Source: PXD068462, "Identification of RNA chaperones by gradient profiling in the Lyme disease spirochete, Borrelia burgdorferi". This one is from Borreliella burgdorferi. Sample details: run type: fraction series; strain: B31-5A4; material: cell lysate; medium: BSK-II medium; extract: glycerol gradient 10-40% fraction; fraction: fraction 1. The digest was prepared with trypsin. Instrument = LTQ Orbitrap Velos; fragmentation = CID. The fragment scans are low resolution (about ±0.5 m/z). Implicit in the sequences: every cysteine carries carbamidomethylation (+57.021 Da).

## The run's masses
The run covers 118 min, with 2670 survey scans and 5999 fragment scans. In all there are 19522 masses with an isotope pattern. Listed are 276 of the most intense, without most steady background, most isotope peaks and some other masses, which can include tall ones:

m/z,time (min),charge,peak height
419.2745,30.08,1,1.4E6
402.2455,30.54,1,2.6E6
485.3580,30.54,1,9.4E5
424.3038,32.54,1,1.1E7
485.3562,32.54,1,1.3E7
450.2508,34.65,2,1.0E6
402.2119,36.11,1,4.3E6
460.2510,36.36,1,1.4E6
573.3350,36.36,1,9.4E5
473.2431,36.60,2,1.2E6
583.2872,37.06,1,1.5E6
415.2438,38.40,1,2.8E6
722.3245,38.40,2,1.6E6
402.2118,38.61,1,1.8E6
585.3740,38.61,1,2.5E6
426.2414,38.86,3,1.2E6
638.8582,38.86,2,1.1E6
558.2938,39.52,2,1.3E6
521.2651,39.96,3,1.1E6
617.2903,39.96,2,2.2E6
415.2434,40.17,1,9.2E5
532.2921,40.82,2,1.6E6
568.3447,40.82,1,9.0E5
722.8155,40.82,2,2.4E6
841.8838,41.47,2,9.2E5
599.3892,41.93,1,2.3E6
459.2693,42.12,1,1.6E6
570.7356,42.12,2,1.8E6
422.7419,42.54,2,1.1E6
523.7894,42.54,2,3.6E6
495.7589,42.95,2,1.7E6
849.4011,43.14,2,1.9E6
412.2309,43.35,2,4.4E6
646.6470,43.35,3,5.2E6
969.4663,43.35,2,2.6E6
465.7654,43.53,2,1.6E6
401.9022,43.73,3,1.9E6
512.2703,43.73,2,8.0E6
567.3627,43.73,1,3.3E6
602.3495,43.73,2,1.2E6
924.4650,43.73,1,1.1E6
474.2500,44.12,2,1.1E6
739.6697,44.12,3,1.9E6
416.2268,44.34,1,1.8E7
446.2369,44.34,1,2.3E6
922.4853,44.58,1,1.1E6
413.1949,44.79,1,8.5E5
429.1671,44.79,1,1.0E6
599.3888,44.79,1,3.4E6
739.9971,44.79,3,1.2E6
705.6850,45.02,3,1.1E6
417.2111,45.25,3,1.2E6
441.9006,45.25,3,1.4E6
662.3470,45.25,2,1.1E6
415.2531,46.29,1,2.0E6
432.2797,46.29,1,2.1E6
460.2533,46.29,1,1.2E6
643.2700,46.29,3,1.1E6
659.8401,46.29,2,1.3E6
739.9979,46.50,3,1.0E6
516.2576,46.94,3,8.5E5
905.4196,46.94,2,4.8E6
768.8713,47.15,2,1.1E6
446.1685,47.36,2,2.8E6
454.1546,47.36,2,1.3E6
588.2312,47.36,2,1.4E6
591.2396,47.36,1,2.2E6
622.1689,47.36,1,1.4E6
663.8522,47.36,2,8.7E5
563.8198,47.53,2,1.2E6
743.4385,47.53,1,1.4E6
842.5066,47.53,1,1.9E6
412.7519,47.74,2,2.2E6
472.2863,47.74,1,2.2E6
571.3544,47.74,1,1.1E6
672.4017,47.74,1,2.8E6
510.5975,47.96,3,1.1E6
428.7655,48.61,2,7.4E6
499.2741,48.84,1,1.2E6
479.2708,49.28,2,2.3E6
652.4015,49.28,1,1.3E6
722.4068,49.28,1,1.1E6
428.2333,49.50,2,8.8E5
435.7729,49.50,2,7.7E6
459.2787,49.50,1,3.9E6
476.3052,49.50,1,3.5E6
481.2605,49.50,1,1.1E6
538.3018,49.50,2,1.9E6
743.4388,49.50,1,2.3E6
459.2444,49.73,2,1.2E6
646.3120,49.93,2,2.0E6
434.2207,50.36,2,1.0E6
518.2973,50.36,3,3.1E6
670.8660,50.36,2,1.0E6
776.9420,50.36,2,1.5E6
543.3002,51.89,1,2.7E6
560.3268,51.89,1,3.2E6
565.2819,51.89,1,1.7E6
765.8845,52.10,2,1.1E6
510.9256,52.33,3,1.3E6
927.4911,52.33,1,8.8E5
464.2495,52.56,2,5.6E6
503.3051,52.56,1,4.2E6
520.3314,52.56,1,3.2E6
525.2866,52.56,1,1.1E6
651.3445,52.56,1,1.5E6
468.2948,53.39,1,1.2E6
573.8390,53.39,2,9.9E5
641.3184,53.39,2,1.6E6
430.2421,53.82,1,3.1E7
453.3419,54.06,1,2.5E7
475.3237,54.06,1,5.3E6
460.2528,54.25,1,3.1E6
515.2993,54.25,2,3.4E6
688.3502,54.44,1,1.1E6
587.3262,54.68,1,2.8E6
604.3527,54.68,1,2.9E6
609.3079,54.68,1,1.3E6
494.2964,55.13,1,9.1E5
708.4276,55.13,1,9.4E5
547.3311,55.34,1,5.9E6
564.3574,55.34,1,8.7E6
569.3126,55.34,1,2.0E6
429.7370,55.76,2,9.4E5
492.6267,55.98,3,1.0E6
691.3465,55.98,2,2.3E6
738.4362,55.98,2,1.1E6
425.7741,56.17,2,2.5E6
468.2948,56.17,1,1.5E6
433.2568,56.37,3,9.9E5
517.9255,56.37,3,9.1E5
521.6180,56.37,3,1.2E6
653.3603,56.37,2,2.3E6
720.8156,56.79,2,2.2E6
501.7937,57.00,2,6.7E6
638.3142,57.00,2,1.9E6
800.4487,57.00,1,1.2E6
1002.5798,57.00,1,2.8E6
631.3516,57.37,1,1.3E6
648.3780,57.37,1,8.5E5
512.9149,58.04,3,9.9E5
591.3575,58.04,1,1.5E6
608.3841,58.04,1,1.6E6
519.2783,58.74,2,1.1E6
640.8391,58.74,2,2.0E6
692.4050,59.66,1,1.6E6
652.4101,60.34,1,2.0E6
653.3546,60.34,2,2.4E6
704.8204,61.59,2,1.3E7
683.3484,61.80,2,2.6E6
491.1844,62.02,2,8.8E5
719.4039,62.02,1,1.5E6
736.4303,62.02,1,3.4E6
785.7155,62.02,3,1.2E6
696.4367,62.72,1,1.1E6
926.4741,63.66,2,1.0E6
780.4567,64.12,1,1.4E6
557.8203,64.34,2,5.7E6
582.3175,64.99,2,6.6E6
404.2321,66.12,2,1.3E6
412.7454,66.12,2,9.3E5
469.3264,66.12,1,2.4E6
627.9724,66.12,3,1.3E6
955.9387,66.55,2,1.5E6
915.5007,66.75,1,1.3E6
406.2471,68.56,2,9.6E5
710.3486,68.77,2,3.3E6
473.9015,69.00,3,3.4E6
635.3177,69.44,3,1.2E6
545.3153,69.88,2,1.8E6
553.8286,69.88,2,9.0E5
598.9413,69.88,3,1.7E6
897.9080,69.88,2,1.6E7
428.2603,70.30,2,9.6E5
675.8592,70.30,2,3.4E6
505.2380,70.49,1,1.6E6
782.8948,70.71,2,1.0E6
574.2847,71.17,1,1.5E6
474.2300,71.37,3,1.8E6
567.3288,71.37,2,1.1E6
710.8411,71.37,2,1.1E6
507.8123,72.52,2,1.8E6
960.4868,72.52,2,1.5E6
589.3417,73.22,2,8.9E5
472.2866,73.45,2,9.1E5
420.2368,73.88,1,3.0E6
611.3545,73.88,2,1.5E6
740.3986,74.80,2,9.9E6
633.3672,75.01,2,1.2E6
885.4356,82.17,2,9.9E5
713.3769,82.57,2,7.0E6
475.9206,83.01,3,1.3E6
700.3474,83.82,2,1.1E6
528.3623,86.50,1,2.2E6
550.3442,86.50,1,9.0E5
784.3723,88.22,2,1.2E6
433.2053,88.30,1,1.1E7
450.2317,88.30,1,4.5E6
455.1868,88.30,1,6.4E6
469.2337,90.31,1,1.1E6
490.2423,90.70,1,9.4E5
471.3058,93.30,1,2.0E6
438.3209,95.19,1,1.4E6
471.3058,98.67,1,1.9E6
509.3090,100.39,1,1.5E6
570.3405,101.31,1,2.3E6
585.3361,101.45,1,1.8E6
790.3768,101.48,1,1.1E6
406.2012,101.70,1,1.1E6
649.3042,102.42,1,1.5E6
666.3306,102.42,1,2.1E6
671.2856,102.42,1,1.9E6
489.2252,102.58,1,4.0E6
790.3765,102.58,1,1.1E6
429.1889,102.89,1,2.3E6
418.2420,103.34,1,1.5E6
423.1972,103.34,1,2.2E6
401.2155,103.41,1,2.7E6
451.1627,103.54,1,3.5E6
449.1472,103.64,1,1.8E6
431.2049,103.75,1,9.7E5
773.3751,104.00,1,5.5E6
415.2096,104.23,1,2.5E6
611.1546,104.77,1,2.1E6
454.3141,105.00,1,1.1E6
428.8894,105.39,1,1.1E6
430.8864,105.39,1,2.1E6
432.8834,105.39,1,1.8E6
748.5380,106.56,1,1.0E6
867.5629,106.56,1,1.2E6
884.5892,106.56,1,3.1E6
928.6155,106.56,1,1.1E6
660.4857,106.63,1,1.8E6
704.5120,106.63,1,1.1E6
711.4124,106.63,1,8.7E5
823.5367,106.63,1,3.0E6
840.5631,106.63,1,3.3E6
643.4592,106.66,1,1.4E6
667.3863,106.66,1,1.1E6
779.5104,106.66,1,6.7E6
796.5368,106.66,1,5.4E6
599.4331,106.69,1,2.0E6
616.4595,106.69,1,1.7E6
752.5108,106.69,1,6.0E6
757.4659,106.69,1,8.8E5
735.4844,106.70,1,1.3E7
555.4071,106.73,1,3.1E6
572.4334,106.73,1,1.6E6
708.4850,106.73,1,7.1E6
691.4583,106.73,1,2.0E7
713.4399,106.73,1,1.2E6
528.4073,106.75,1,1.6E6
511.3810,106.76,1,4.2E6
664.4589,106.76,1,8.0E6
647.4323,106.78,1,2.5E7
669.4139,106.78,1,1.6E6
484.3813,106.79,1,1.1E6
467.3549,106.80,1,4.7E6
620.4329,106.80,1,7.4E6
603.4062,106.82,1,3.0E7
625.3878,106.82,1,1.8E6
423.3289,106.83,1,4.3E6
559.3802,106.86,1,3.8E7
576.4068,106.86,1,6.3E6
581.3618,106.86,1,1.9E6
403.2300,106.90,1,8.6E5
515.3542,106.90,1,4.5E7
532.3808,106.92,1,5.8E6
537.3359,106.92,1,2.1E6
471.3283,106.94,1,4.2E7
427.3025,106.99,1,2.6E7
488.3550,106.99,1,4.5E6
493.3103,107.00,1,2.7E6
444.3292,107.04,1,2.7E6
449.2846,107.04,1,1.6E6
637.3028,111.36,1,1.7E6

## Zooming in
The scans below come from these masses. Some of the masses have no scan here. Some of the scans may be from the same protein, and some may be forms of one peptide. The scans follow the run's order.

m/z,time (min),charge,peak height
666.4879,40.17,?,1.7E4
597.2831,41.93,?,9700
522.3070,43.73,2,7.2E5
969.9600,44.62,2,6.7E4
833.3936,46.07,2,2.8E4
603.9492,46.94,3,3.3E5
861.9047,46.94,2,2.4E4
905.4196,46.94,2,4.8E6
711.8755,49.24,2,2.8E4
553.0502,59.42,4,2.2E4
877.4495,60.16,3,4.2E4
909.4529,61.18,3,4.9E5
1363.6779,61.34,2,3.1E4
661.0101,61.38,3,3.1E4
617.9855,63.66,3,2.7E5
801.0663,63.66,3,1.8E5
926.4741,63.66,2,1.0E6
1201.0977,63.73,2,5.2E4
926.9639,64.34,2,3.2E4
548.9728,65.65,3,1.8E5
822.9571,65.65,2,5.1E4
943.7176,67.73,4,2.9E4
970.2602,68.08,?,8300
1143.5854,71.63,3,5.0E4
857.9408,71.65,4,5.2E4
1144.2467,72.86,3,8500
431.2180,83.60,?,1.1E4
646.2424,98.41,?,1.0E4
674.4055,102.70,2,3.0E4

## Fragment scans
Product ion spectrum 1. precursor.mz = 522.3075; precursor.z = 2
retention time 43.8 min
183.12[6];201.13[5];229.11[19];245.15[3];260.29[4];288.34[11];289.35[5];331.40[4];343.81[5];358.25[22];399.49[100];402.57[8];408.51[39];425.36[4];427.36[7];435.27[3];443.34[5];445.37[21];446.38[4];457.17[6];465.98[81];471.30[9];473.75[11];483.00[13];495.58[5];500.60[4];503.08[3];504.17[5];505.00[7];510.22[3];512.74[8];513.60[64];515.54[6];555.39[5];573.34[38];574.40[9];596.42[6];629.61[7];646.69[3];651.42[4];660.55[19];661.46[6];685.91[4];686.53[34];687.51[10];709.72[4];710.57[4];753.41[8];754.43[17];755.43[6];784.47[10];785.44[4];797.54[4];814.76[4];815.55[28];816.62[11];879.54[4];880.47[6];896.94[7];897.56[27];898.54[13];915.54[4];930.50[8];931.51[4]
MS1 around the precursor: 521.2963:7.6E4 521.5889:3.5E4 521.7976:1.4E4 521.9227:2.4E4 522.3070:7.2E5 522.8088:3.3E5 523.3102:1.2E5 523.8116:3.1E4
Candidate: LDEIKNALK (50%); or LDELKNALK (50%)
From: Outer surface protein A (ospA, P0CL66)
Identified fragments (first sequence): 201.13 is a2, 229.11 is b2, 260.29 is y2, 331.40 is y3, 343.81 is y6 2+, 358.25 is b3, 399.49 is y7-H2O 2+, 408.51 is y7 2+, 427.36 is y4-H2O, 443.34 is a4, 445.37 is y4, 446.38 is y4 isotope, 465.98 is y8 2+, 471.30 is b4, 513.60 is parent-H2O 2+, 555.39 is y5-H2O, 573.34 is y5, 574.40 is y5 isotope, 686.53 is y6, 687.51 is y6 isotope, 784.47 is b7, 785.44 is b7 isotope, 797.54 is y7-H2O, 815.55 is y7, 816.62 is y7 isotope, 879.54 is b8-H2O, 880.47 is b8-NH3, 897.56 is b8, 898.54 is b8 isotope, 930.50 is y8, 931.51 is y8 isotope

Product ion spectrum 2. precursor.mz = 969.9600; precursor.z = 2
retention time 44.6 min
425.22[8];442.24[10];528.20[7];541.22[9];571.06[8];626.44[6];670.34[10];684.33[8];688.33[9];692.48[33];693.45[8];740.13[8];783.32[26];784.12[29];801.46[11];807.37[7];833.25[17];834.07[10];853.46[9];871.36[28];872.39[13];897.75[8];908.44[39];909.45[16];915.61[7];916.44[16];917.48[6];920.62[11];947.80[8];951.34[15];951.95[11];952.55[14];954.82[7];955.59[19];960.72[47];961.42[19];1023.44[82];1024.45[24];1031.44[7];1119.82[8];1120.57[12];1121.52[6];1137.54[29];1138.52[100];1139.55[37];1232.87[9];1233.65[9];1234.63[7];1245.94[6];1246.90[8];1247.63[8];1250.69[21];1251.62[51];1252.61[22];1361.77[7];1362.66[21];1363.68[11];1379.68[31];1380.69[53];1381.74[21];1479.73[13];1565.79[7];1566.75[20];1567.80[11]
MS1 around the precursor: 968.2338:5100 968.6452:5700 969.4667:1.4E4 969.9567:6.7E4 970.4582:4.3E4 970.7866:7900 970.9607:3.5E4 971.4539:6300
Candidate: SGEVSVELN[Deamidated]DTDSSAATKK (98%)
From: Outer surface protein A (ospA, P0CL66)
Identified fragments: 442.24 is b5-H2O, 541.22 is b6-H2O, 626.44 is y12 2+, 670.34 is b7-H2O, 688.33 is b7, 692.48 is y7, 693.45 is y7 isotope, 783.32 is b8-H2O, 784.12 is y15 2+, 801.46 is b8, 807.37 is y8, 908.44 is y9, 909.45 is y9 isotope, 916.44 is b9, 960.72 is parent-H2O 2+, 1023.44 is y10, 1024.45 is y10 isotope, 1031.44 is b10, 1120.57 is y11-H2O, 1138.52 is y11, 1139.55 is y11 isotope, 1233.65 is y12-H2O, 1247.63 is b12, 1251.62 is y12, 1252.61 is y12 isotope, 1362.66 is y13-H2O, 1363.68 is y13-H2O isotope, 1380.69 is y13, 1381.74 is y13 isotope, 1479.73 is y14, 1566.75 is y15, 1567.80 is y15 isotope

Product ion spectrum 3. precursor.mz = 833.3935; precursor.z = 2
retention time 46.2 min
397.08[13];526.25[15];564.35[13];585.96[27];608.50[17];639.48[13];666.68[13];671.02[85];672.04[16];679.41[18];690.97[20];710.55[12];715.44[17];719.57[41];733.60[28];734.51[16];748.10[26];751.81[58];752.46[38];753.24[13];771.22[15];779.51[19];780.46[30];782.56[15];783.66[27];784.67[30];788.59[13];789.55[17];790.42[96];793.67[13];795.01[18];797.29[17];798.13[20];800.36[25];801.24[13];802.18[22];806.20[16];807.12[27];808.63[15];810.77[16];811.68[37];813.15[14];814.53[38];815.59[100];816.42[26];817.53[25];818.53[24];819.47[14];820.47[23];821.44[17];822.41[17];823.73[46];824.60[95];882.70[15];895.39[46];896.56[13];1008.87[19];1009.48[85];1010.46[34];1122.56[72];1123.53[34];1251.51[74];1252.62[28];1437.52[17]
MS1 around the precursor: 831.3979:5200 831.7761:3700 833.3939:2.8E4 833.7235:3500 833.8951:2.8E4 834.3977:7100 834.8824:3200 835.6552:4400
Candidate: EVSVELNDTDSSAATK (99%)
From: Outer surface protein A (ospA, P0CL66)
Identified fragments: 526.25 is b5-H2O, 564.35 is y6, 679.41 is y7, 719.57 is y14 2+, 780.46 is y8, 824.60 is parent-H2O 2+, 895.39 is y9, 896.56 is y9 isotope, 1009.48 is y10, 1010.46 is y10 isotope, 1122.56 is y11, 1123.53 is y11 isotope, 1251.51 is y12, 1252.62 is y12 isotope

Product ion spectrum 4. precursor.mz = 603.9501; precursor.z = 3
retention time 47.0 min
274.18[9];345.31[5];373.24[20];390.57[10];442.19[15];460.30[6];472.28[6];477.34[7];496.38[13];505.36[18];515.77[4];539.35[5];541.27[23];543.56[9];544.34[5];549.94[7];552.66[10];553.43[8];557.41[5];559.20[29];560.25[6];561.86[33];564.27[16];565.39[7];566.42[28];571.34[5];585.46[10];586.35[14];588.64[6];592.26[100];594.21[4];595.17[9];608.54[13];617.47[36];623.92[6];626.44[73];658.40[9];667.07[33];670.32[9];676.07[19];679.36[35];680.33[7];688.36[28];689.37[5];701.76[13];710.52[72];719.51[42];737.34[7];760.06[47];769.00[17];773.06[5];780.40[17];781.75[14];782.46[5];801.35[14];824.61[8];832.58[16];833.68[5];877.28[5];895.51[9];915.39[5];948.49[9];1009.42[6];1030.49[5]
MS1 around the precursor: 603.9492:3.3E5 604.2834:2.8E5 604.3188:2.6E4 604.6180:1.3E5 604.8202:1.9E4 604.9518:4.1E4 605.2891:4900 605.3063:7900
Compared with scan 3, this peptide measures about 144.06 Da heavier. The peaks in common include that scan's y6, y7, y8, y9, y10 and y14 2+.
Candidate: SGEVSVELNDTDSSAATK (99%)
From: Outer surface protein A (ospA, P0CL66)
Identified fragments: 274.18 is b3, 373.24 is b4, 442.19 is b5-H2O, 477.34 is y5, 496.38 is y10-H2O 2+, 505.36 is y10 2+, 515.77 is b10 2+, 541.27 is b6-H2O, 557.41 is b11-H2O 2+, 559.20 is b6, 560.25 is b6 isotope, 561.86 is y11 2+, 564.27 is y6, 565.39 is y6 isotope, 566.42 is b11 2+, 617.47 is y12-H2O 2+, 623.92 is b12 2+, 626.44 is y12 2+, 658.40 is b13-H2O 2+, 667.07 is b13 2+ or y13-H2O 2+, 670.32 is b7-H2O, 676.07 is y13 2+, 679.36 is y7, 680.33 is y7 isotope, 688.36 is b7, 689.37 is b7 isotope, 710.52 is y14-H2O 2+ or b14 2+, 719.51 is y14 2+, 737.34 is b15-H2O 2+, 760.06 is y15-H2O 2+, 769.00 is y15 2+, 773.06 is b16-H2O 2+, 780.40 is y8, 781.75 is b16 2+, 801.35 is b8, 824.61 is y16-H2O 2+, 832.58 is b17 2+, 895.51 is y9, 915.39 is b9, 1009.42 is y10, 1030.49 is b10

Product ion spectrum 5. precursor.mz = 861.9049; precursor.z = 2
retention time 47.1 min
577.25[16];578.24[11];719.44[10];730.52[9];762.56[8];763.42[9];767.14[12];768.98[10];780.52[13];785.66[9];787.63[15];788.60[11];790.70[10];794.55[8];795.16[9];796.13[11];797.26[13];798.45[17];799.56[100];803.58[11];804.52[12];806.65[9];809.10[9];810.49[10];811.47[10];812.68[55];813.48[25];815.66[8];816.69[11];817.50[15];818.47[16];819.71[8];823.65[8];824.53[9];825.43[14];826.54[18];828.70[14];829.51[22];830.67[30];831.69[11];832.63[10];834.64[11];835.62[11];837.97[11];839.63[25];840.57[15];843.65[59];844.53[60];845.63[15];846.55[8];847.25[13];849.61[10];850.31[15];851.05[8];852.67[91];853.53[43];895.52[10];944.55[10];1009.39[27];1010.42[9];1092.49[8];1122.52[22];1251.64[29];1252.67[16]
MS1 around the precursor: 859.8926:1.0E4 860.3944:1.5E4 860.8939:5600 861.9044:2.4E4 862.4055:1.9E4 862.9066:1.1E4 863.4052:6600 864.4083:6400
Relative to scan 3, this peptide measures about 57.02 Da heavier. Shared peaks include scan 3's y8, y9, y10, y11 and y12.
Candidate: GEVSVELNDTDSSAATK (85%)
From: Outer surface protein A (ospA, P0CL66)
Identified fragments: 780.52 is y8, 810.49 is b8-H2O, 852.67 is parent-H2O 2+, 895.52 is y9, 1009.39 is y10, 1010.42 is y10 isotope, 1122.52 is y11, 1251.64 is y12, 1252.67 is y12 isotope

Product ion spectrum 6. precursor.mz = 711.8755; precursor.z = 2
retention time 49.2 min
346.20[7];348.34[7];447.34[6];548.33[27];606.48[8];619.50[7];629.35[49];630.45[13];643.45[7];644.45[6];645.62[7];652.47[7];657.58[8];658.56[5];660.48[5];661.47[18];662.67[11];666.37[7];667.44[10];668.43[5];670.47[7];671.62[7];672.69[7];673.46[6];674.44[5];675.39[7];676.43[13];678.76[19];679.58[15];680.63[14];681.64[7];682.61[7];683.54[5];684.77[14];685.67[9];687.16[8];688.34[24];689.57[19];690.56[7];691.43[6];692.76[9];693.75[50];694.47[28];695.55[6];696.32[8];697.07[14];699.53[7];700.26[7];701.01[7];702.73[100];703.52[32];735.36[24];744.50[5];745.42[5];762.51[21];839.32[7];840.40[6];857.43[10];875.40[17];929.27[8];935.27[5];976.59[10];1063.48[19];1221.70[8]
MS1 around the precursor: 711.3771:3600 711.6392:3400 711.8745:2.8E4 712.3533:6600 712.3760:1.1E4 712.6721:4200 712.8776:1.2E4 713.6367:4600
Candidate: NSGTSTLTITVNSK (99%)
From: Outer surface protein A (ospA, P0CL66)
Identified fragments: 348.34 is y3, 548.33 is b6 or y5, 661.47 is y6, 702.73 is parent-H2O 2+, 762.51 is y7, 857.43 is b9-H2O, 875.40 is b9 or y8, 976.59 is y9 or b10, 1221.70 is y12

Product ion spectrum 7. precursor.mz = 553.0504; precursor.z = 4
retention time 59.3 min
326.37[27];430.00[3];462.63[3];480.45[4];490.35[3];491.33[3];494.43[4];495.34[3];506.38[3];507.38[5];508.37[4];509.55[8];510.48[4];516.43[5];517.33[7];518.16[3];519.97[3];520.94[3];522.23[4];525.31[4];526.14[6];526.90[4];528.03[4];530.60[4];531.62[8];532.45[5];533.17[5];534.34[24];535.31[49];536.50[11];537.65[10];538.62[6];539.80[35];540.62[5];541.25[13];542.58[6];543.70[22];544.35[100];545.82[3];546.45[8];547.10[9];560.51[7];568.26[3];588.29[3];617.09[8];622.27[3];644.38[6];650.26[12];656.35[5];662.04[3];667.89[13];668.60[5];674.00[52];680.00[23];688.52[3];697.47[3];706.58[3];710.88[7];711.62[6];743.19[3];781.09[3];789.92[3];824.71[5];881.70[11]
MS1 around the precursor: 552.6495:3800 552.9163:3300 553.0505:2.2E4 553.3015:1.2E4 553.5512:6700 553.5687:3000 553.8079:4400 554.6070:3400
Candidate: TAAWNSGTSTLTITVNSKKTK (85%)
From: Outer surface protein A (ospA, P0CL66)
Identified fragments: 544.35 is b5, 617.09 is y11 2+, 667.89 is y12 2+, 680.00 is y19 3+, 881.70 is y17-H2O 2+

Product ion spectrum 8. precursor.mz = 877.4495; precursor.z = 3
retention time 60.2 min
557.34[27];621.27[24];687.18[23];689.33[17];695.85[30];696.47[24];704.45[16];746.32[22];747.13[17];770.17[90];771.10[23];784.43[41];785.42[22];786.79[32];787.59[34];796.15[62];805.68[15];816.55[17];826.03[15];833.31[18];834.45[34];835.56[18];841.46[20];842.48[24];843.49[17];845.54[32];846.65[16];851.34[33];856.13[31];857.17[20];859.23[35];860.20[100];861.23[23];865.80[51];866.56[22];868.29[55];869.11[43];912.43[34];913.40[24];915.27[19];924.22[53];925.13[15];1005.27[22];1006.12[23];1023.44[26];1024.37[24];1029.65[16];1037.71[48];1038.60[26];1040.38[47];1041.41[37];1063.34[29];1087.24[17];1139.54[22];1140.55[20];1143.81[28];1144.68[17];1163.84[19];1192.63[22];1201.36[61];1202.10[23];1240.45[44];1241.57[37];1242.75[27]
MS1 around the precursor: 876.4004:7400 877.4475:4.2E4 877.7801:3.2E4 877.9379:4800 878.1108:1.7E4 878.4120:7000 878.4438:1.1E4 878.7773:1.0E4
Candidate: TKDLVFTKENTITVQQYDSNGTK (99%)
From: Outer surface protein A (ospA, P0CL66)
Identified fragments: 557.34 is b5, 621.27 is y6, 695.85 is b12 2+, 704.45 is b6, 746.32 is b13 2+, 784.43 is y7, 785.42 is y7 isotope, 796.15 is b14 2+, 860.20 is b15 2+, 912.43 is y8, 924.22 is b16 2+, 1023.44 is y9-NH3, 1037.71 is y18 2+, 1040.38 is y9, 1041.41 is y9 isotope, 1063.34 is b18 2+, 1087.24 is y19 2+, 1139.54 is y10, 1143.81 is y20 2+, 1163.84 is b20 2+, 1201.36 is y21 2+, 1240.45 is y11, 1241.57 is y11 isotope

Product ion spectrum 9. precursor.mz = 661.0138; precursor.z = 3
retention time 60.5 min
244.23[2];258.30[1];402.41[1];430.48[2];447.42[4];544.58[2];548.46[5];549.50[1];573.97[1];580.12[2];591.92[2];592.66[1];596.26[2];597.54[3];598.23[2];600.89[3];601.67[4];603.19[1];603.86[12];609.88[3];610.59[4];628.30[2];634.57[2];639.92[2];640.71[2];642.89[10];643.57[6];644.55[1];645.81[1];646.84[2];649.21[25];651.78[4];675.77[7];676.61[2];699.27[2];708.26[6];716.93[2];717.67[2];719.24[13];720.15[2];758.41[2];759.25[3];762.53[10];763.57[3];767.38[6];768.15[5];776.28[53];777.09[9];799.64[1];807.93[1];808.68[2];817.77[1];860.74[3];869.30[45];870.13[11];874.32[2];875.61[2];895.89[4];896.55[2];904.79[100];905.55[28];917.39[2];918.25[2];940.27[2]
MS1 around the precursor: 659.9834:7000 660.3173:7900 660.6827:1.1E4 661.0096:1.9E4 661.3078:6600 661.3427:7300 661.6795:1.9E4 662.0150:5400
Candidate: none found

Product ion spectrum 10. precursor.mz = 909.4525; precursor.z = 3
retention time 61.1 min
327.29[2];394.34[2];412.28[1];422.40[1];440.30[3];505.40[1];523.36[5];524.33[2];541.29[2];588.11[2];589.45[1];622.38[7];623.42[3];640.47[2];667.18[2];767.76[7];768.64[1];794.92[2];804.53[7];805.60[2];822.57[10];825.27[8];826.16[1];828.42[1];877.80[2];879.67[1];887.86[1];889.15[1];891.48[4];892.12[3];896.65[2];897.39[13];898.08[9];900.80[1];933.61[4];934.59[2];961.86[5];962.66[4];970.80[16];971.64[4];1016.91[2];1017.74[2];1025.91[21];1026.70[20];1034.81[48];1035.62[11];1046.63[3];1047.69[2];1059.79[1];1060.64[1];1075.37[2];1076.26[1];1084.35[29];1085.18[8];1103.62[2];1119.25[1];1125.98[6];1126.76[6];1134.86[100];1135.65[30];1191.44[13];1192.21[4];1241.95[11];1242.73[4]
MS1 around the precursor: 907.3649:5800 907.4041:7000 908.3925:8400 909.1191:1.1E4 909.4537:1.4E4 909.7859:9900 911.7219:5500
Candidate: ENTITVQQYDSN[Deamidated]GTKLEGSAVEITK (95%)
From: Outer surface protein A (ospA, P0CL66)
Identified fragments: 440.30 is b4-H2O, 541.29 is b5-H2O, 667.18 is y13 2+, 794.92 is y22 3+, 804.53 is y8, 805.60 is y8 isotope, 822.57 is y23-H2O 3+, 825.27 is y16 2+, 897.39 is b16 2+ or b8-NH3, 933.61 is y9, 934.59 is y9 isotope, 970.80 is y18 2+, 1025.91 is y19-H2O 2+ or b19-NH3 2+, 1034.81 is y19 2+, 1046.63 is y10, 1047.69 is y10 isotope, 1084.35 is y20 2+, 1134.86 is y21 2+, 1191.44 is y22 2+, 1241.95 is y23 2+

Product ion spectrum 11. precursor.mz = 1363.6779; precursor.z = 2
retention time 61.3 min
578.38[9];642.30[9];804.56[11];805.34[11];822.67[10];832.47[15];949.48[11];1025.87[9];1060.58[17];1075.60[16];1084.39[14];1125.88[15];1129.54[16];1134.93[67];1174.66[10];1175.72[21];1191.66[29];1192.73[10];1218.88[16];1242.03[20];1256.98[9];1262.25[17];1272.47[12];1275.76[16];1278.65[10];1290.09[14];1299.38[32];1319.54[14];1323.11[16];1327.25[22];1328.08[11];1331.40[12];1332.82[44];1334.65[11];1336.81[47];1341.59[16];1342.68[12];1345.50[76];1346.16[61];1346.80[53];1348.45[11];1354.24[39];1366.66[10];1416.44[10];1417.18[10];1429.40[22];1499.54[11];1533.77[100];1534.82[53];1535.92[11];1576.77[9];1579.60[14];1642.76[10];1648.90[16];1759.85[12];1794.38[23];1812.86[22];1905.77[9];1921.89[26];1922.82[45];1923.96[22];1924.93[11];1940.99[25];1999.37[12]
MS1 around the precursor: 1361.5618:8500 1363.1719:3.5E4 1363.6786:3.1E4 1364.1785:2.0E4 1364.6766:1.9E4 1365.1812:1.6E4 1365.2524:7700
The same neutral mass as scan 10, in a different charge state and at about the same time. The peaks in common include scan 10's y8, y21 2+ and y22 2+.
Candidate: ENTITVQQYDSN[Deamidated]GTKLEGSAVEITK (80%); or ENTITVQQ[Deamidated]YDSNGTKLEGSAVEITK (10%)
From: Outer surface protein A (ospA, P0CL66)
Identified fragments (first sequence): 642.30 is y6-H2O, 804.56 is y8, 1060.58 is b9-NH3, 1134.93 is y21 2+, 1174.66 is y11, 1191.66 is y22 2+, 1275.76 is y12, 1299.38 is y24 2+, 1332.82 is y13, 1354.24 is parent-H2O 2+, 1366.66 is a12, 1534.82 is y15, 1535.92 is y15 isotope, 1812.86 is y17, 1922.82 is b17, 1940.99 is y18

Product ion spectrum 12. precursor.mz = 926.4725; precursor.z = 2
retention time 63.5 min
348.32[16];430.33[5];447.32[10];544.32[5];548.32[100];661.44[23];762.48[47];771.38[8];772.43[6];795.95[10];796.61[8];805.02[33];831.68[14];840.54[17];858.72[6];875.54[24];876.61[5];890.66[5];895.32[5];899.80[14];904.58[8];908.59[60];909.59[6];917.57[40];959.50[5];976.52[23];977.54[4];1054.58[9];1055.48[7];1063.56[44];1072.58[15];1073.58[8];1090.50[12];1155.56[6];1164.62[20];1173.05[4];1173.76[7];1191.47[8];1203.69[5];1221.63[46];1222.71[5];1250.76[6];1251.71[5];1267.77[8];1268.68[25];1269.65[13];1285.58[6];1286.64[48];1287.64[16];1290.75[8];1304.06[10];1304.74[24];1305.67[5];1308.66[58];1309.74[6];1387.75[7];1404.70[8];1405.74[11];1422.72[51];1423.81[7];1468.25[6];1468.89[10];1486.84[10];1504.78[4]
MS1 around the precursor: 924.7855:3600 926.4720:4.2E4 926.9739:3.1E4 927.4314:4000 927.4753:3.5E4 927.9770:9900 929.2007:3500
Relative to scan 6, this peptide measures about 429.19 Da heavier. Recurring here: that scan's y3, y6, y7 and y12.
Candidate: TAAWNSGTSTLTITVNSK (99%)
From: Outer surface protein A (ospA, P0CL66)
Identified fragments: 348.32 is y3, 447.32 is y4, 544.32 is b5, 548.32 is y5, 661.44 is y6, 762.48 is y7, 771.38 is b8-H2O, 795.95 is y15-H2O 2+, 805.02 is y15 2+, 840.54 is y16 2+, 875.54 is y8, 876.61 is y8 isotope, 917.57 is parent-H2O 2+, 976.52 is y9, 1063.56 is y10, 1072.58 is b11-H2O, 1090.50 is b11, 1164.62 is y11, 1191.47 is b12, 1203.69 is y12-H2O, 1221.63 is y12, 1222.71 is y12 isotope, 1286.64 is b13-H2O, 1290.75 is y13-H2O, 1304.74 is b13, 1305.67 is b13 isotope, 1308.66 is y13, 1309.74 is y13 isotope, 1387.75 is b14-H2O, 1404.70 is y14-H2O, 1405.74 is b14, 1422.72 is y14, 1423.81 is y14 isotope, 1486.84 is b15-H2O, 1504.78 is b15

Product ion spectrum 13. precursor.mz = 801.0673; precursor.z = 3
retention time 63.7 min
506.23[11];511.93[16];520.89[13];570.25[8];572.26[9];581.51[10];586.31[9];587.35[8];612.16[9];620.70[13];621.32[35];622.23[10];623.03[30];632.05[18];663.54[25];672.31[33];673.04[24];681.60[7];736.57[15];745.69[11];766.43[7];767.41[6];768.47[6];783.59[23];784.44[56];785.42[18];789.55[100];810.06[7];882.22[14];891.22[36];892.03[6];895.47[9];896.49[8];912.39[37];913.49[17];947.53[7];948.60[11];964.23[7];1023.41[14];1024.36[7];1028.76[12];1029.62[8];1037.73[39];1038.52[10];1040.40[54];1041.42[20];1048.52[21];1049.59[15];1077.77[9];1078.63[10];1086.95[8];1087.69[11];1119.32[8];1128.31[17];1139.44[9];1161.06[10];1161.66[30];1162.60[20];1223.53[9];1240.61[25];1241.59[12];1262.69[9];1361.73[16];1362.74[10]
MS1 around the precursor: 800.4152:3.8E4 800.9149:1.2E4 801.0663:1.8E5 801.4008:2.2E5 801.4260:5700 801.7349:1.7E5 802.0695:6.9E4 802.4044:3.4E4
Against scan 8, the neutral mass is about 229.15 Da lighter. Shared peaks include scan 8's y6, y7, y8, y9, y10, y11, y18 2+ and y19 2+. Shifted by that mass, divided by the ion's charge: scan 8's b12 2+ to 581.51 (b10 2+ here), b13 2+ to 632.05 (b11 2+ here), b14 2+ to 681.60 (b12 2+ here), b15 2+ to 745.69 (b13 2+ here), b18 2+ to 948.60 (b16 2+ here).
Candidate: DLVFTKENTITVQQYDSNGTK (99%)
From: Outer surface protein A (ospA, P0CL66)
Identified fragments: 506.23 is y5, 520.89 is y9 2+, 570.25 is y10 2+, 581.51 is b10 2+, 620.70 is y11 2+, 621.32 is y6, 622.23 is y6 isotope, 623.03 is b11-H2O 2+, 632.05 is b11 2+, 672.31 is b12-H2O 2+, 681.60 is b12 2+, 736.57 is b13-H2O 2+, 745.69 is b13 2+, 766.43 is y7-H2O, 784.44 is y7, 785.42 is y7 isotope, 891.22 is b15 2+, 912.39 is y8, 947.53 is b8, 948.60 is b16 2+, 964.23 is y17 2+, 1023.41 is y9-NH3, 1024.36 is y9-NH3 isotope, 1037.73 is y18 2+, 1040.40 is y9, 1041.42 is y9 isotope, 1048.52 is b9, 1049.59 is b9 isotope, 1077.77 is b19 2+, 1086.95 is y19 2+, 1128.31 is b20 2+, 1139.44 is y10, 1161.66 is b10, 1162.60 is b10 isotope, 1223.53 is y11-NH3, 1240.61 is y11, 1241.59 is y11 isotope, 1262.69 is b11, 1361.73 is b12, 1362.74 is b12 isotope

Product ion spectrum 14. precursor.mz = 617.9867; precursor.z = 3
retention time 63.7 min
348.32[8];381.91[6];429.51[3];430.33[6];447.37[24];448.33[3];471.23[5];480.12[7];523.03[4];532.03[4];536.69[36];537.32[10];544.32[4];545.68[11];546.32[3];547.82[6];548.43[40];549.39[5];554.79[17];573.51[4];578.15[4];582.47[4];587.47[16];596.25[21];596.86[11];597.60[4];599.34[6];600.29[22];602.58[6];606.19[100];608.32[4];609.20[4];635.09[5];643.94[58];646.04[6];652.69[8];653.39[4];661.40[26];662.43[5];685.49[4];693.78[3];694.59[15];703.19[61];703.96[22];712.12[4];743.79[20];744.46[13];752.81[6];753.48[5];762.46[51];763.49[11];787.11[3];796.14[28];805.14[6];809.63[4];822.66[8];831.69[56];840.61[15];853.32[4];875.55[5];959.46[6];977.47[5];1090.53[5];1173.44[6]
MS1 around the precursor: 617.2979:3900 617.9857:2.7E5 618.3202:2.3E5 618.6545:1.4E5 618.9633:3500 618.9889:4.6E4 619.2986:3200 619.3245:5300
Same neutral mass as scan 12, at another charge and at about the same time. Shared peaks include scan 12's y3, y4, y5, y6, y7, y8, y15 2+ and y16 2+.
Candidate: TAAWNSGTSTLTITVNSK (99%)
From: Outer surface protein A (ospA, P0CL66)
Identified fragments: 348.32 is y3, 447.37 is y4, 448.33 is y4 isotope, 544.32 is b5, 545.68 is b11 2+, 548.43 is y5, 549.39 is y5 isotope, 587.47 is b12-H2O 2+, 596.25 is b12 2+, 643.94 is b13-H2O 2+, 661.40 is y6, 662.43 is y6 isotope, 694.59 is b14-H2O 2+, 703.19 is b14 2+ or y14-H2O 2+, 712.12 is y14 2+, 762.46 is y7, 763.49 is y7 isotope, 796.14 is y15-H2O 2+, 805.14 is y15 2+, 831.69 is y16-H2O 2+, 840.61 is y16 2+, 875.55 is y8, 977.47 is b10, 1090.53 is b11

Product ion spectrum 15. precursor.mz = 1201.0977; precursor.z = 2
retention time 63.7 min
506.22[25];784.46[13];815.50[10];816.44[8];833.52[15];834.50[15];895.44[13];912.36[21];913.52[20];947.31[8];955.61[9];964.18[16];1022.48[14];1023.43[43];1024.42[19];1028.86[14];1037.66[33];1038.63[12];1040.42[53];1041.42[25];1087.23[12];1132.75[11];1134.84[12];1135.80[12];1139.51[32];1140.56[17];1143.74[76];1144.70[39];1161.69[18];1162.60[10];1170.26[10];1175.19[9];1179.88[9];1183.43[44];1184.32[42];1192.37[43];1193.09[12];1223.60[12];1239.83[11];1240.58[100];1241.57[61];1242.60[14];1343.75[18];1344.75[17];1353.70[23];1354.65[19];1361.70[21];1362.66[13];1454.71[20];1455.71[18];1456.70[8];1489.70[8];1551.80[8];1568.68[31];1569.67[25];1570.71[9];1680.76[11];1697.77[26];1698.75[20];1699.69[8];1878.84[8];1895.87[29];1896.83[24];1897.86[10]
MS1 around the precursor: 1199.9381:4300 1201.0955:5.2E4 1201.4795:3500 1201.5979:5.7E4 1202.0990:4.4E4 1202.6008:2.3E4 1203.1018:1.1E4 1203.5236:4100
The same neutral mass as scan 13, at another charge and at about the same time. Recurring here: that scan's y7, y8, y9, y10, y11, y17 2+, y18 2+ and y19 2+.
Candidate: DLVFTKENTITVQQYDSNGTK (99%)
From: Outer surface protein A (ospA, P0CL66)
Identified fragments: 506.22 is y5, 784.46 is y7, 815.50 is b7-H2O, 833.52 is b7, 895.44 is y8-NH3, 912.36 is y8, 947.31 is b8, 964.18 is y17 2+, 1022.48 is y9-H2O, 1023.43 is y9-NH3, 1024.42 is y9-NH3 isotope, 1037.66 is y18 2+, 1040.42 is y9, 1041.42 is y9 isotope, 1087.23 is y19 2+, 1139.51 is y10, 1140.56 is y10 isotope, 1143.74 is y20 2+, 1161.69 is b10, 1162.60 is b10 isotope, 1192.37 is parent-H2O 2+, 1240.58 is y11, 1241.57 is y11 isotope, 1343.75 is b12-H2O, 1344.75 is b12-H2O isotope, 1353.70 is y12, 1354.65 is y12 isotope, 1361.70 is b12, 1362.66 is b12 isotope, 1454.71 is y13, 1455.71 is y13 isotope, 1489.70 is b13, 1568.68 is y14, 1569.67 is y14 isotope, 1680.76 is y15-NH3, 1697.77 is y15, 1698.75 is y15 isotope, 1878.84 is b16-NH3, 1895.87 is b16, 1896.83 is b16 isotope

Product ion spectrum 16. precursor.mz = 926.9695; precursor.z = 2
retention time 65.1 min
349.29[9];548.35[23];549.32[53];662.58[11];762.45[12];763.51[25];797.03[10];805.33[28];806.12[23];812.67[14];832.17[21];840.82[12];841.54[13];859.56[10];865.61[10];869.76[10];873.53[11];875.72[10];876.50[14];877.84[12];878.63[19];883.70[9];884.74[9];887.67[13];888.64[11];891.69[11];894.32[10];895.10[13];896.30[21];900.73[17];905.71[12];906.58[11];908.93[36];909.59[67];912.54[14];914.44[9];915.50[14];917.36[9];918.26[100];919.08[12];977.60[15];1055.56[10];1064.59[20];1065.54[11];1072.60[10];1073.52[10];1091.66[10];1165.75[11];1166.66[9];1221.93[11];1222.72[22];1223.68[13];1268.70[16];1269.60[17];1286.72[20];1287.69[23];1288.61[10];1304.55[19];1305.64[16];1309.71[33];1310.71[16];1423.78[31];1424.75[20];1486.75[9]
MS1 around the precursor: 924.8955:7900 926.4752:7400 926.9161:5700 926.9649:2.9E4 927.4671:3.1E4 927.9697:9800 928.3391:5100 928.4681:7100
Candidate: TAAWNSGTSTLTITVN[Deamidated]SK (95%)
From: Outer surface protein A (ospA, P0CL66)
Identified fragments: 349.29 is y3, 549.32 is y5, 763.51 is y7, 859.56 is y8-NH3, 918.26 is parent-H2O 2+, 977.60 is y9, 1064.59 is y10, 1065.54 is y10 isotope, 1072.60 is b11-H2O, 1165.75 is y11, 1166.66 is y11 isotope, 1222.72 is y12, 1223.68 is y12 isotope, 1286.72 is b13-H2O, 1287.69 is b13-NH3, 1288.61 is b13-NH3 isotope, 1304.55 is b13, 1305.64 is b13 isotope, 1309.71 is y13, 1310.71 is y13 isotope, 1423.78 is y14, 1424.75 is y14 isotope, 1486.75 is b15-H2O

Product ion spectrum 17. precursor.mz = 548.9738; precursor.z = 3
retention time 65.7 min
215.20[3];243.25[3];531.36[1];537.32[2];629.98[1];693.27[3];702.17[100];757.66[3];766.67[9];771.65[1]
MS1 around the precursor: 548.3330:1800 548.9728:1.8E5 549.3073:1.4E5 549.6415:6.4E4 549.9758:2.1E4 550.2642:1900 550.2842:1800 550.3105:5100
Candidate: LEGSAVEITKLDEIK (45%); or LEGSAVEITKLDELK (45%)
From: Outer surface protein A (ospA, P0CL66)
Identified fragments (first sequence): 215.20 is a2, 702.17 is y13 2+, 757.66 is y14-H2O 2+, 766.67 is y14 2+

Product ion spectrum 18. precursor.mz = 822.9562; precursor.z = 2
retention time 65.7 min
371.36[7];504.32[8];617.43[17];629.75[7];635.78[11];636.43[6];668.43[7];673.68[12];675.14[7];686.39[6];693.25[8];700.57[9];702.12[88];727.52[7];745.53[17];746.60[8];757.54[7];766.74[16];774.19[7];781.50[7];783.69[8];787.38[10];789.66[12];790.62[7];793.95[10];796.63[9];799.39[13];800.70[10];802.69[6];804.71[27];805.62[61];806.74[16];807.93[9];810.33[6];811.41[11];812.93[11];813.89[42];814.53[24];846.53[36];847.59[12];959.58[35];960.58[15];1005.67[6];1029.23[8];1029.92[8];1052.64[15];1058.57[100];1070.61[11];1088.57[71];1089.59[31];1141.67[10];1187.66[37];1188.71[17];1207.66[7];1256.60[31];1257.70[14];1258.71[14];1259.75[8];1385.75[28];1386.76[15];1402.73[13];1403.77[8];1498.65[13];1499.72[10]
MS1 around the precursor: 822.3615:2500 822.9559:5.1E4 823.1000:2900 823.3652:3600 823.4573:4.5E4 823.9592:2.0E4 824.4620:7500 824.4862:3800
Candidate: LEGSAVEITKLDEIK (50%); or LEGSAVEITKLDELK (50%)
From: Outer surface protein A (ospA, P0CL66)
Identified fragments (first sequence): 371.36 is y3-H2O, 504.32 is y4, 617.43 is y5, 629.75 is y11 2+, 668.43 is b7-H2O, 673.68 is y12 2+, 686.39 is b7, 702.12 is y13 2+, 727.52 is y6-H2O, 745.53 is y6, 746.60 is y6 isotope, 757.54 is y14-H2O 2+, 766.74 is y14 2+, 781.50 is b8-H2O, 799.39 is b8, 813.89 is parent-H2O 2+, 846.53 is y7, 847.59 is y7 isotope, 959.58 is y8, 960.58 is y8 isotope, 1070.61 is y9-H2O, 1088.57 is y9, 1089.59 is y9 isotope, 1141.67 is b11, 1187.66 is y10, 1188.71 is y10 isotope, 1256.60 is b12, 1257.70 is b12 isotope, 1258.71 is y11, 1259.75 is y11 isotope, 1385.75 is b13, 1386.76 is b13 isotope, 1402.73 is y13, 1403.77 is y13 isotope, 1498.65 is b14, 1499.72 is b14 isotope

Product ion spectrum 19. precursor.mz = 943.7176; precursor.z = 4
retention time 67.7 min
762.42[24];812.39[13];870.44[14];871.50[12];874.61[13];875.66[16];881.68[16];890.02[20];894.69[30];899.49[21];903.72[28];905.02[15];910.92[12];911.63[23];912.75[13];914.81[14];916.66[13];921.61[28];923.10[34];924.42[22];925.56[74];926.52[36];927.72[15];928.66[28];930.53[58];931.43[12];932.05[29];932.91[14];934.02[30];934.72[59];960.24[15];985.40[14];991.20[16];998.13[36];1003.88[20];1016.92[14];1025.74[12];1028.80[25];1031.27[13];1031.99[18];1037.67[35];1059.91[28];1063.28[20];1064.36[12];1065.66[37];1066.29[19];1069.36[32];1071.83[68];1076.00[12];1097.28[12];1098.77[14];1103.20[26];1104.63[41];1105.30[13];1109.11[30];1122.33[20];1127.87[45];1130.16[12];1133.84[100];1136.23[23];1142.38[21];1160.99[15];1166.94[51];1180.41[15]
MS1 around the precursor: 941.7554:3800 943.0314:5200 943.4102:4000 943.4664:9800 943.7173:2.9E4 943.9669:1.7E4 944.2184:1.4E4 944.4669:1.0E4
Candidate: SGEVSVELNDTDSSAATKKTAAWNSGTSTLTITVNSK selected as M+1 (45%); or SGEVSVELN[Deamidated]DTDSSAATKKTAAWNSGTSTLTITVNSK (25%); or SGEVSVELNDTDSSAATKKTAAWN[Deamidated]SGTSTLTITVNSK (10%)
From: Outer surface protein A (ospA, P0CL66), if the peptide is right
Identified fragments (first sequence): 762.42 is y7, 875.66 is y8, 1037.67 is b31 3+ or b21-H2O 2+, 1071.83 is y31 3+, 1105.30 is y21 2+, 1133.84 is y33 3+

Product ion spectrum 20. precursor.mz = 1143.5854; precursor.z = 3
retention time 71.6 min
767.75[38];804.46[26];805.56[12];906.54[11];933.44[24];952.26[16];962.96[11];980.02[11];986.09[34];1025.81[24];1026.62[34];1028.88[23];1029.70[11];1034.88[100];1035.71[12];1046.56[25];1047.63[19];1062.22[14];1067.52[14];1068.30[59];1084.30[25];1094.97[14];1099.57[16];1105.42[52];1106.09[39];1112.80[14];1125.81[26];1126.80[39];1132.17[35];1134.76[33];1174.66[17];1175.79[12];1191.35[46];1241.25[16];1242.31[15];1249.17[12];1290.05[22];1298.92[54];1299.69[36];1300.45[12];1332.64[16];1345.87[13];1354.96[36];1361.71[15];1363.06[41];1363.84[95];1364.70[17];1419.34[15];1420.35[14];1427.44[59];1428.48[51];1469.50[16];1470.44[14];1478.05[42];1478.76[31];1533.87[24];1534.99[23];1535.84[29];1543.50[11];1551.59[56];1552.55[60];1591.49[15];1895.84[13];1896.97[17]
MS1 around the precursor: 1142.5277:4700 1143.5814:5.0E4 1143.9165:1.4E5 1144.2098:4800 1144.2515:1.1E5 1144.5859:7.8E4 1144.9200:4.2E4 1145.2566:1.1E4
Compared with scan 15, the neutral mass is about 1027.55 Da heavier. Shared peaks include that scan's b12 and b16. Moved by the same mass, divided by the ion's charge: scan 15's y5 to 1533.87 (y15 here), y17 2+ to 1478.05 (y27 2+ here), y18 2+ to 1551.59 (y28 2+ here).
Candidate: DLVFTKENTITVQQYDSNGTKLEGSAVEITK (99%)
From: Outer surface protein A (ospA, P0CL66)
Identified fragments: 767.75 is y15 2+, 804.46 is y8, 805.56 is y8 isotope, 906.54 is y17 2+, 933.44 is y9, 1034.88 is y19 2+ or y28 3+, 1046.56 is y10, 1047.63 is y10 isotope, 1084.30 is y20 2+, 1105.42 is y30 3+, 1134.76 is y21 2+, 1174.66 is y11, 1175.79 is y11 isotope, 1191.35 is y22 2+, 1298.92 is y24 2+, 1332.64 is y13 or b24-H2O 2+, 1361.71 is b12, 1363.06 is y25 2+, 1427.44 is y26 2+, 1478.05 is y27 2+, 1533.87 is y15, 1551.59 is y28 2+, 1591.49 is b29 2+, 1895.84 is b16, 1896.97 is b16 isotope

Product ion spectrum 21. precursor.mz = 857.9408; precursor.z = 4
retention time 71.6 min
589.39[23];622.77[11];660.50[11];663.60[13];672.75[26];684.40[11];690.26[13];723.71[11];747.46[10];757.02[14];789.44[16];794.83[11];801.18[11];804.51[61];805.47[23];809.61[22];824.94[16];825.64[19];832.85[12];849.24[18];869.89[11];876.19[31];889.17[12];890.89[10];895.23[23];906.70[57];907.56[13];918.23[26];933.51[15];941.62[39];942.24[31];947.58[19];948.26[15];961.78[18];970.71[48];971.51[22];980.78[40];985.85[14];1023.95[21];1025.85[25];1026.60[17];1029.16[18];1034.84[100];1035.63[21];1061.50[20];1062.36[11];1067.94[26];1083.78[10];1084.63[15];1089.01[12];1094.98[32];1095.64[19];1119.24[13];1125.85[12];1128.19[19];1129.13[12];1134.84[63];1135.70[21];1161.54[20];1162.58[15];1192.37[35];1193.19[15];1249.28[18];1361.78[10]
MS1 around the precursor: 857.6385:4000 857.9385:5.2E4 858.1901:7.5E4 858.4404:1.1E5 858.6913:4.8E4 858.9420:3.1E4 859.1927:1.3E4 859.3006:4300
The same neutral mass as scan 20, in a different charge state and at about the same time. Recurring here: that scan's b12, y8, y9, y17 2+ and y21 2+.
Candidate: DLVFTKENTITVQQYDSNGTKLEGSAVEITK (99%)
From: Outer surface protein A (ospA, P0CL66)
Identified fragments: 589.39 is y5, 660.50 is y6, 747.46 is y7, 804.51 is y8, 805.47 is y8 isotope, 809.61 is b14 2+, 824.94 is y16 2+, 876.19 is b23 3+, 890.89 is b15 2+, 906.70 is y17 2+, 933.51 is y9, 947.58 is b8, 970.71 is y18 2+, 980.78 is b27 3+, 1034.84 is y19 2+ or y28 3+, 1094.98 is b30 3+, 1128.19 is b20 2+, 1134.84 is y21 2+, 1161.54 is b10, 1162.58 is b10 isotope, 1192.37 is b21 2+, 1361.78 is b12

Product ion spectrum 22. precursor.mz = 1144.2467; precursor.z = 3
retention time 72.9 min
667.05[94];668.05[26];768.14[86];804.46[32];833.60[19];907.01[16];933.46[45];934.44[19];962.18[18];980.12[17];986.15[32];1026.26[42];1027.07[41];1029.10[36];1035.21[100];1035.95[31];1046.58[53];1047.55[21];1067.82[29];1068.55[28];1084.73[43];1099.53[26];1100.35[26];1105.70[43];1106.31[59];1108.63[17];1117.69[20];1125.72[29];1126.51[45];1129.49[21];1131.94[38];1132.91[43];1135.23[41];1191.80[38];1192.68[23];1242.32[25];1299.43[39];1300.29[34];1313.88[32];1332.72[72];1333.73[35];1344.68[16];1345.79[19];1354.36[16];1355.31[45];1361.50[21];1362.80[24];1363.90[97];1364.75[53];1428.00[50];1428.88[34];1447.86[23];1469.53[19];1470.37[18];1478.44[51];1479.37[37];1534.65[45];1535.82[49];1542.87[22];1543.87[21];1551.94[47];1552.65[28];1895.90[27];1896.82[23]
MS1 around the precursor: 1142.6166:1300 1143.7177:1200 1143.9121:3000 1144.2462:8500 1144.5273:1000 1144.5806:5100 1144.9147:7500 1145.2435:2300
Candidate: DLVFTKENTITVQQYDSN[Deamidated]GTKLEGSAVEITK selected as M+1 (80%); or DLVFTKEN[Deamidated]TITVQQYDSN[Deamidated]GTKLEGSAVEITK (5%)
From: Outer surface protein A (ospA, P0CL66)
Identified fragments (first sequence): 667.05 is y13 2+, 768.14 is y15 2+, 804.46 is y8, 833.60 is b7, 907.01 is y17 2+, 933.46 is y9, 934.44 is y9 isotope, 962.18 is y18-H2O 2+, 986.15 is y27 3+, 1035.21 is y19 2+, 1046.58 is y10, 1047.55 is y10 isotope, 1084.73 is y20 2+, 1105.70 is y30 3+, 1135.23 is y21 2+, 1191.80 is y22 2+, 1242.32 is y23 2+, 1299.43 is y24 2+, 1313.88 is b23 2+, 1332.72 is y13, 1333.73 is y13 isotope, 1344.68 is b12-NH3, 1361.50 is b12, 1363.90 is y25 2+, 1428.00 is y26 2+, 1447.86 is y14, 1478.44 is y27 2+, 1534.65 is y15, 1542.87 is y28-H2O 2+, 1551.94 is y28 2+, 1895.90 is b16, 1896.82 is b16 isotope

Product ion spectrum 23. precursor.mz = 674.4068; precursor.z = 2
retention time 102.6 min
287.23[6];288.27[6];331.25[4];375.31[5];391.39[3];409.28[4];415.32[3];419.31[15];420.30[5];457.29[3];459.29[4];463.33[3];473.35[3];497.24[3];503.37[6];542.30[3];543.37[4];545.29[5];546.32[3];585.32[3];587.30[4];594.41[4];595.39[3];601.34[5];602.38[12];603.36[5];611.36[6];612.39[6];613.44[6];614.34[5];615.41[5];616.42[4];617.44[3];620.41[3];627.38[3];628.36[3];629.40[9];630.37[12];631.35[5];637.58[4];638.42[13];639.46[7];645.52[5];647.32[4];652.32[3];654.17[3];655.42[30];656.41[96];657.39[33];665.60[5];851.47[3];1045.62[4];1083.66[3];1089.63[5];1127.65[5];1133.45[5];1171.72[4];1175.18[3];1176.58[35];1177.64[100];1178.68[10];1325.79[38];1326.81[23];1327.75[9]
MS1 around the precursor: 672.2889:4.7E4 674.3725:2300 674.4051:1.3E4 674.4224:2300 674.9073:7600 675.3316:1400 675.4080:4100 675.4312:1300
Candidate: unidentified

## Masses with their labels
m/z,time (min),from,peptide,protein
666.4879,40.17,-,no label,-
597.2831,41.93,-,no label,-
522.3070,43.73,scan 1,LDEIKNALK (I or L uncertain),ospA
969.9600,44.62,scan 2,SGEVSVELN[Deamidated]DTDSSAATKK,ospA
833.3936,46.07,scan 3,EVSVELNDTDSSAATK,ospA
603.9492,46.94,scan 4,SGEVSVELNDTDSSAATK,ospA
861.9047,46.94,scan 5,GEVSVELNDTDSSAATK,ospA
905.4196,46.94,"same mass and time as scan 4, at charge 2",SGEVSVELNDTDSSAATK,ospA
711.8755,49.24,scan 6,NSGTSTLTITVNSK,ospA
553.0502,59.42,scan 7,TAAWNSGTSTLTITVNSKKTK,ospA
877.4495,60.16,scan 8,TKDLVFTKENTITVQQYDSNGTK,ospA
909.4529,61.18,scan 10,ENTITVQQYDSN[Deamidated]GTKLEGSAVEITK,ospA
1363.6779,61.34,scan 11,ENTITVQQYDSN[Deamidated]GTKLEGSAVEITK (uncertain),ospA
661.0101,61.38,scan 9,no label,-
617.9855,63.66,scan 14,TAAWNSGTSTLTITVNSK,ospA
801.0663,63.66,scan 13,DLVFTKENTITVQQYDSNGTK,ospA
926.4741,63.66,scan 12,TAAWNSGTSTLTITVNSK,ospA
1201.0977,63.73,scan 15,DLVFTKENTITVQQYDSNGTK,ospA
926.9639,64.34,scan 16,TAAWNSGTSTLTITVN[Deamidated]SK,ospA
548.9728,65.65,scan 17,LEGSAVEITKLDEIK (I or L uncertain),ospA
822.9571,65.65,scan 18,LEGSAVEITKLDEIK (I or L uncertain),ospA
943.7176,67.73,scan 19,SGEVSVELNDTDSSAATKKTAAWNSGTSTLTITVNSK selected as M+1 (only a guess),"ospA, if the peptide is right"
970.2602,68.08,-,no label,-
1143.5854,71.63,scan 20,DLVFTKENTITVQQYDSNGTKLEGSAVEITK,ospA
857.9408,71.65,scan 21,DLVFTKENTITVQQYDSNGTKLEGSAVEITK,ospA
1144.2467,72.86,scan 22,DLVFTKENTITVQQYDSN[Deamidated]GTKLEGSAVEITK selected as M+1 (modification uncertain),ospA
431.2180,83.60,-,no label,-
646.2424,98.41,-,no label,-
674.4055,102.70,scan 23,no label,-

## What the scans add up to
- Scans 1, 2, 3, 4, 5, 6, 7, 8, 10, 11, 12, 13, 14, 15, 16, 17, 18, 20, 21 and 22: 13 peptides of Outer surface protein A (ospA, P0CL66). These scans cover residues 194-273 of its 273 residues. Scan 19 may belong here too.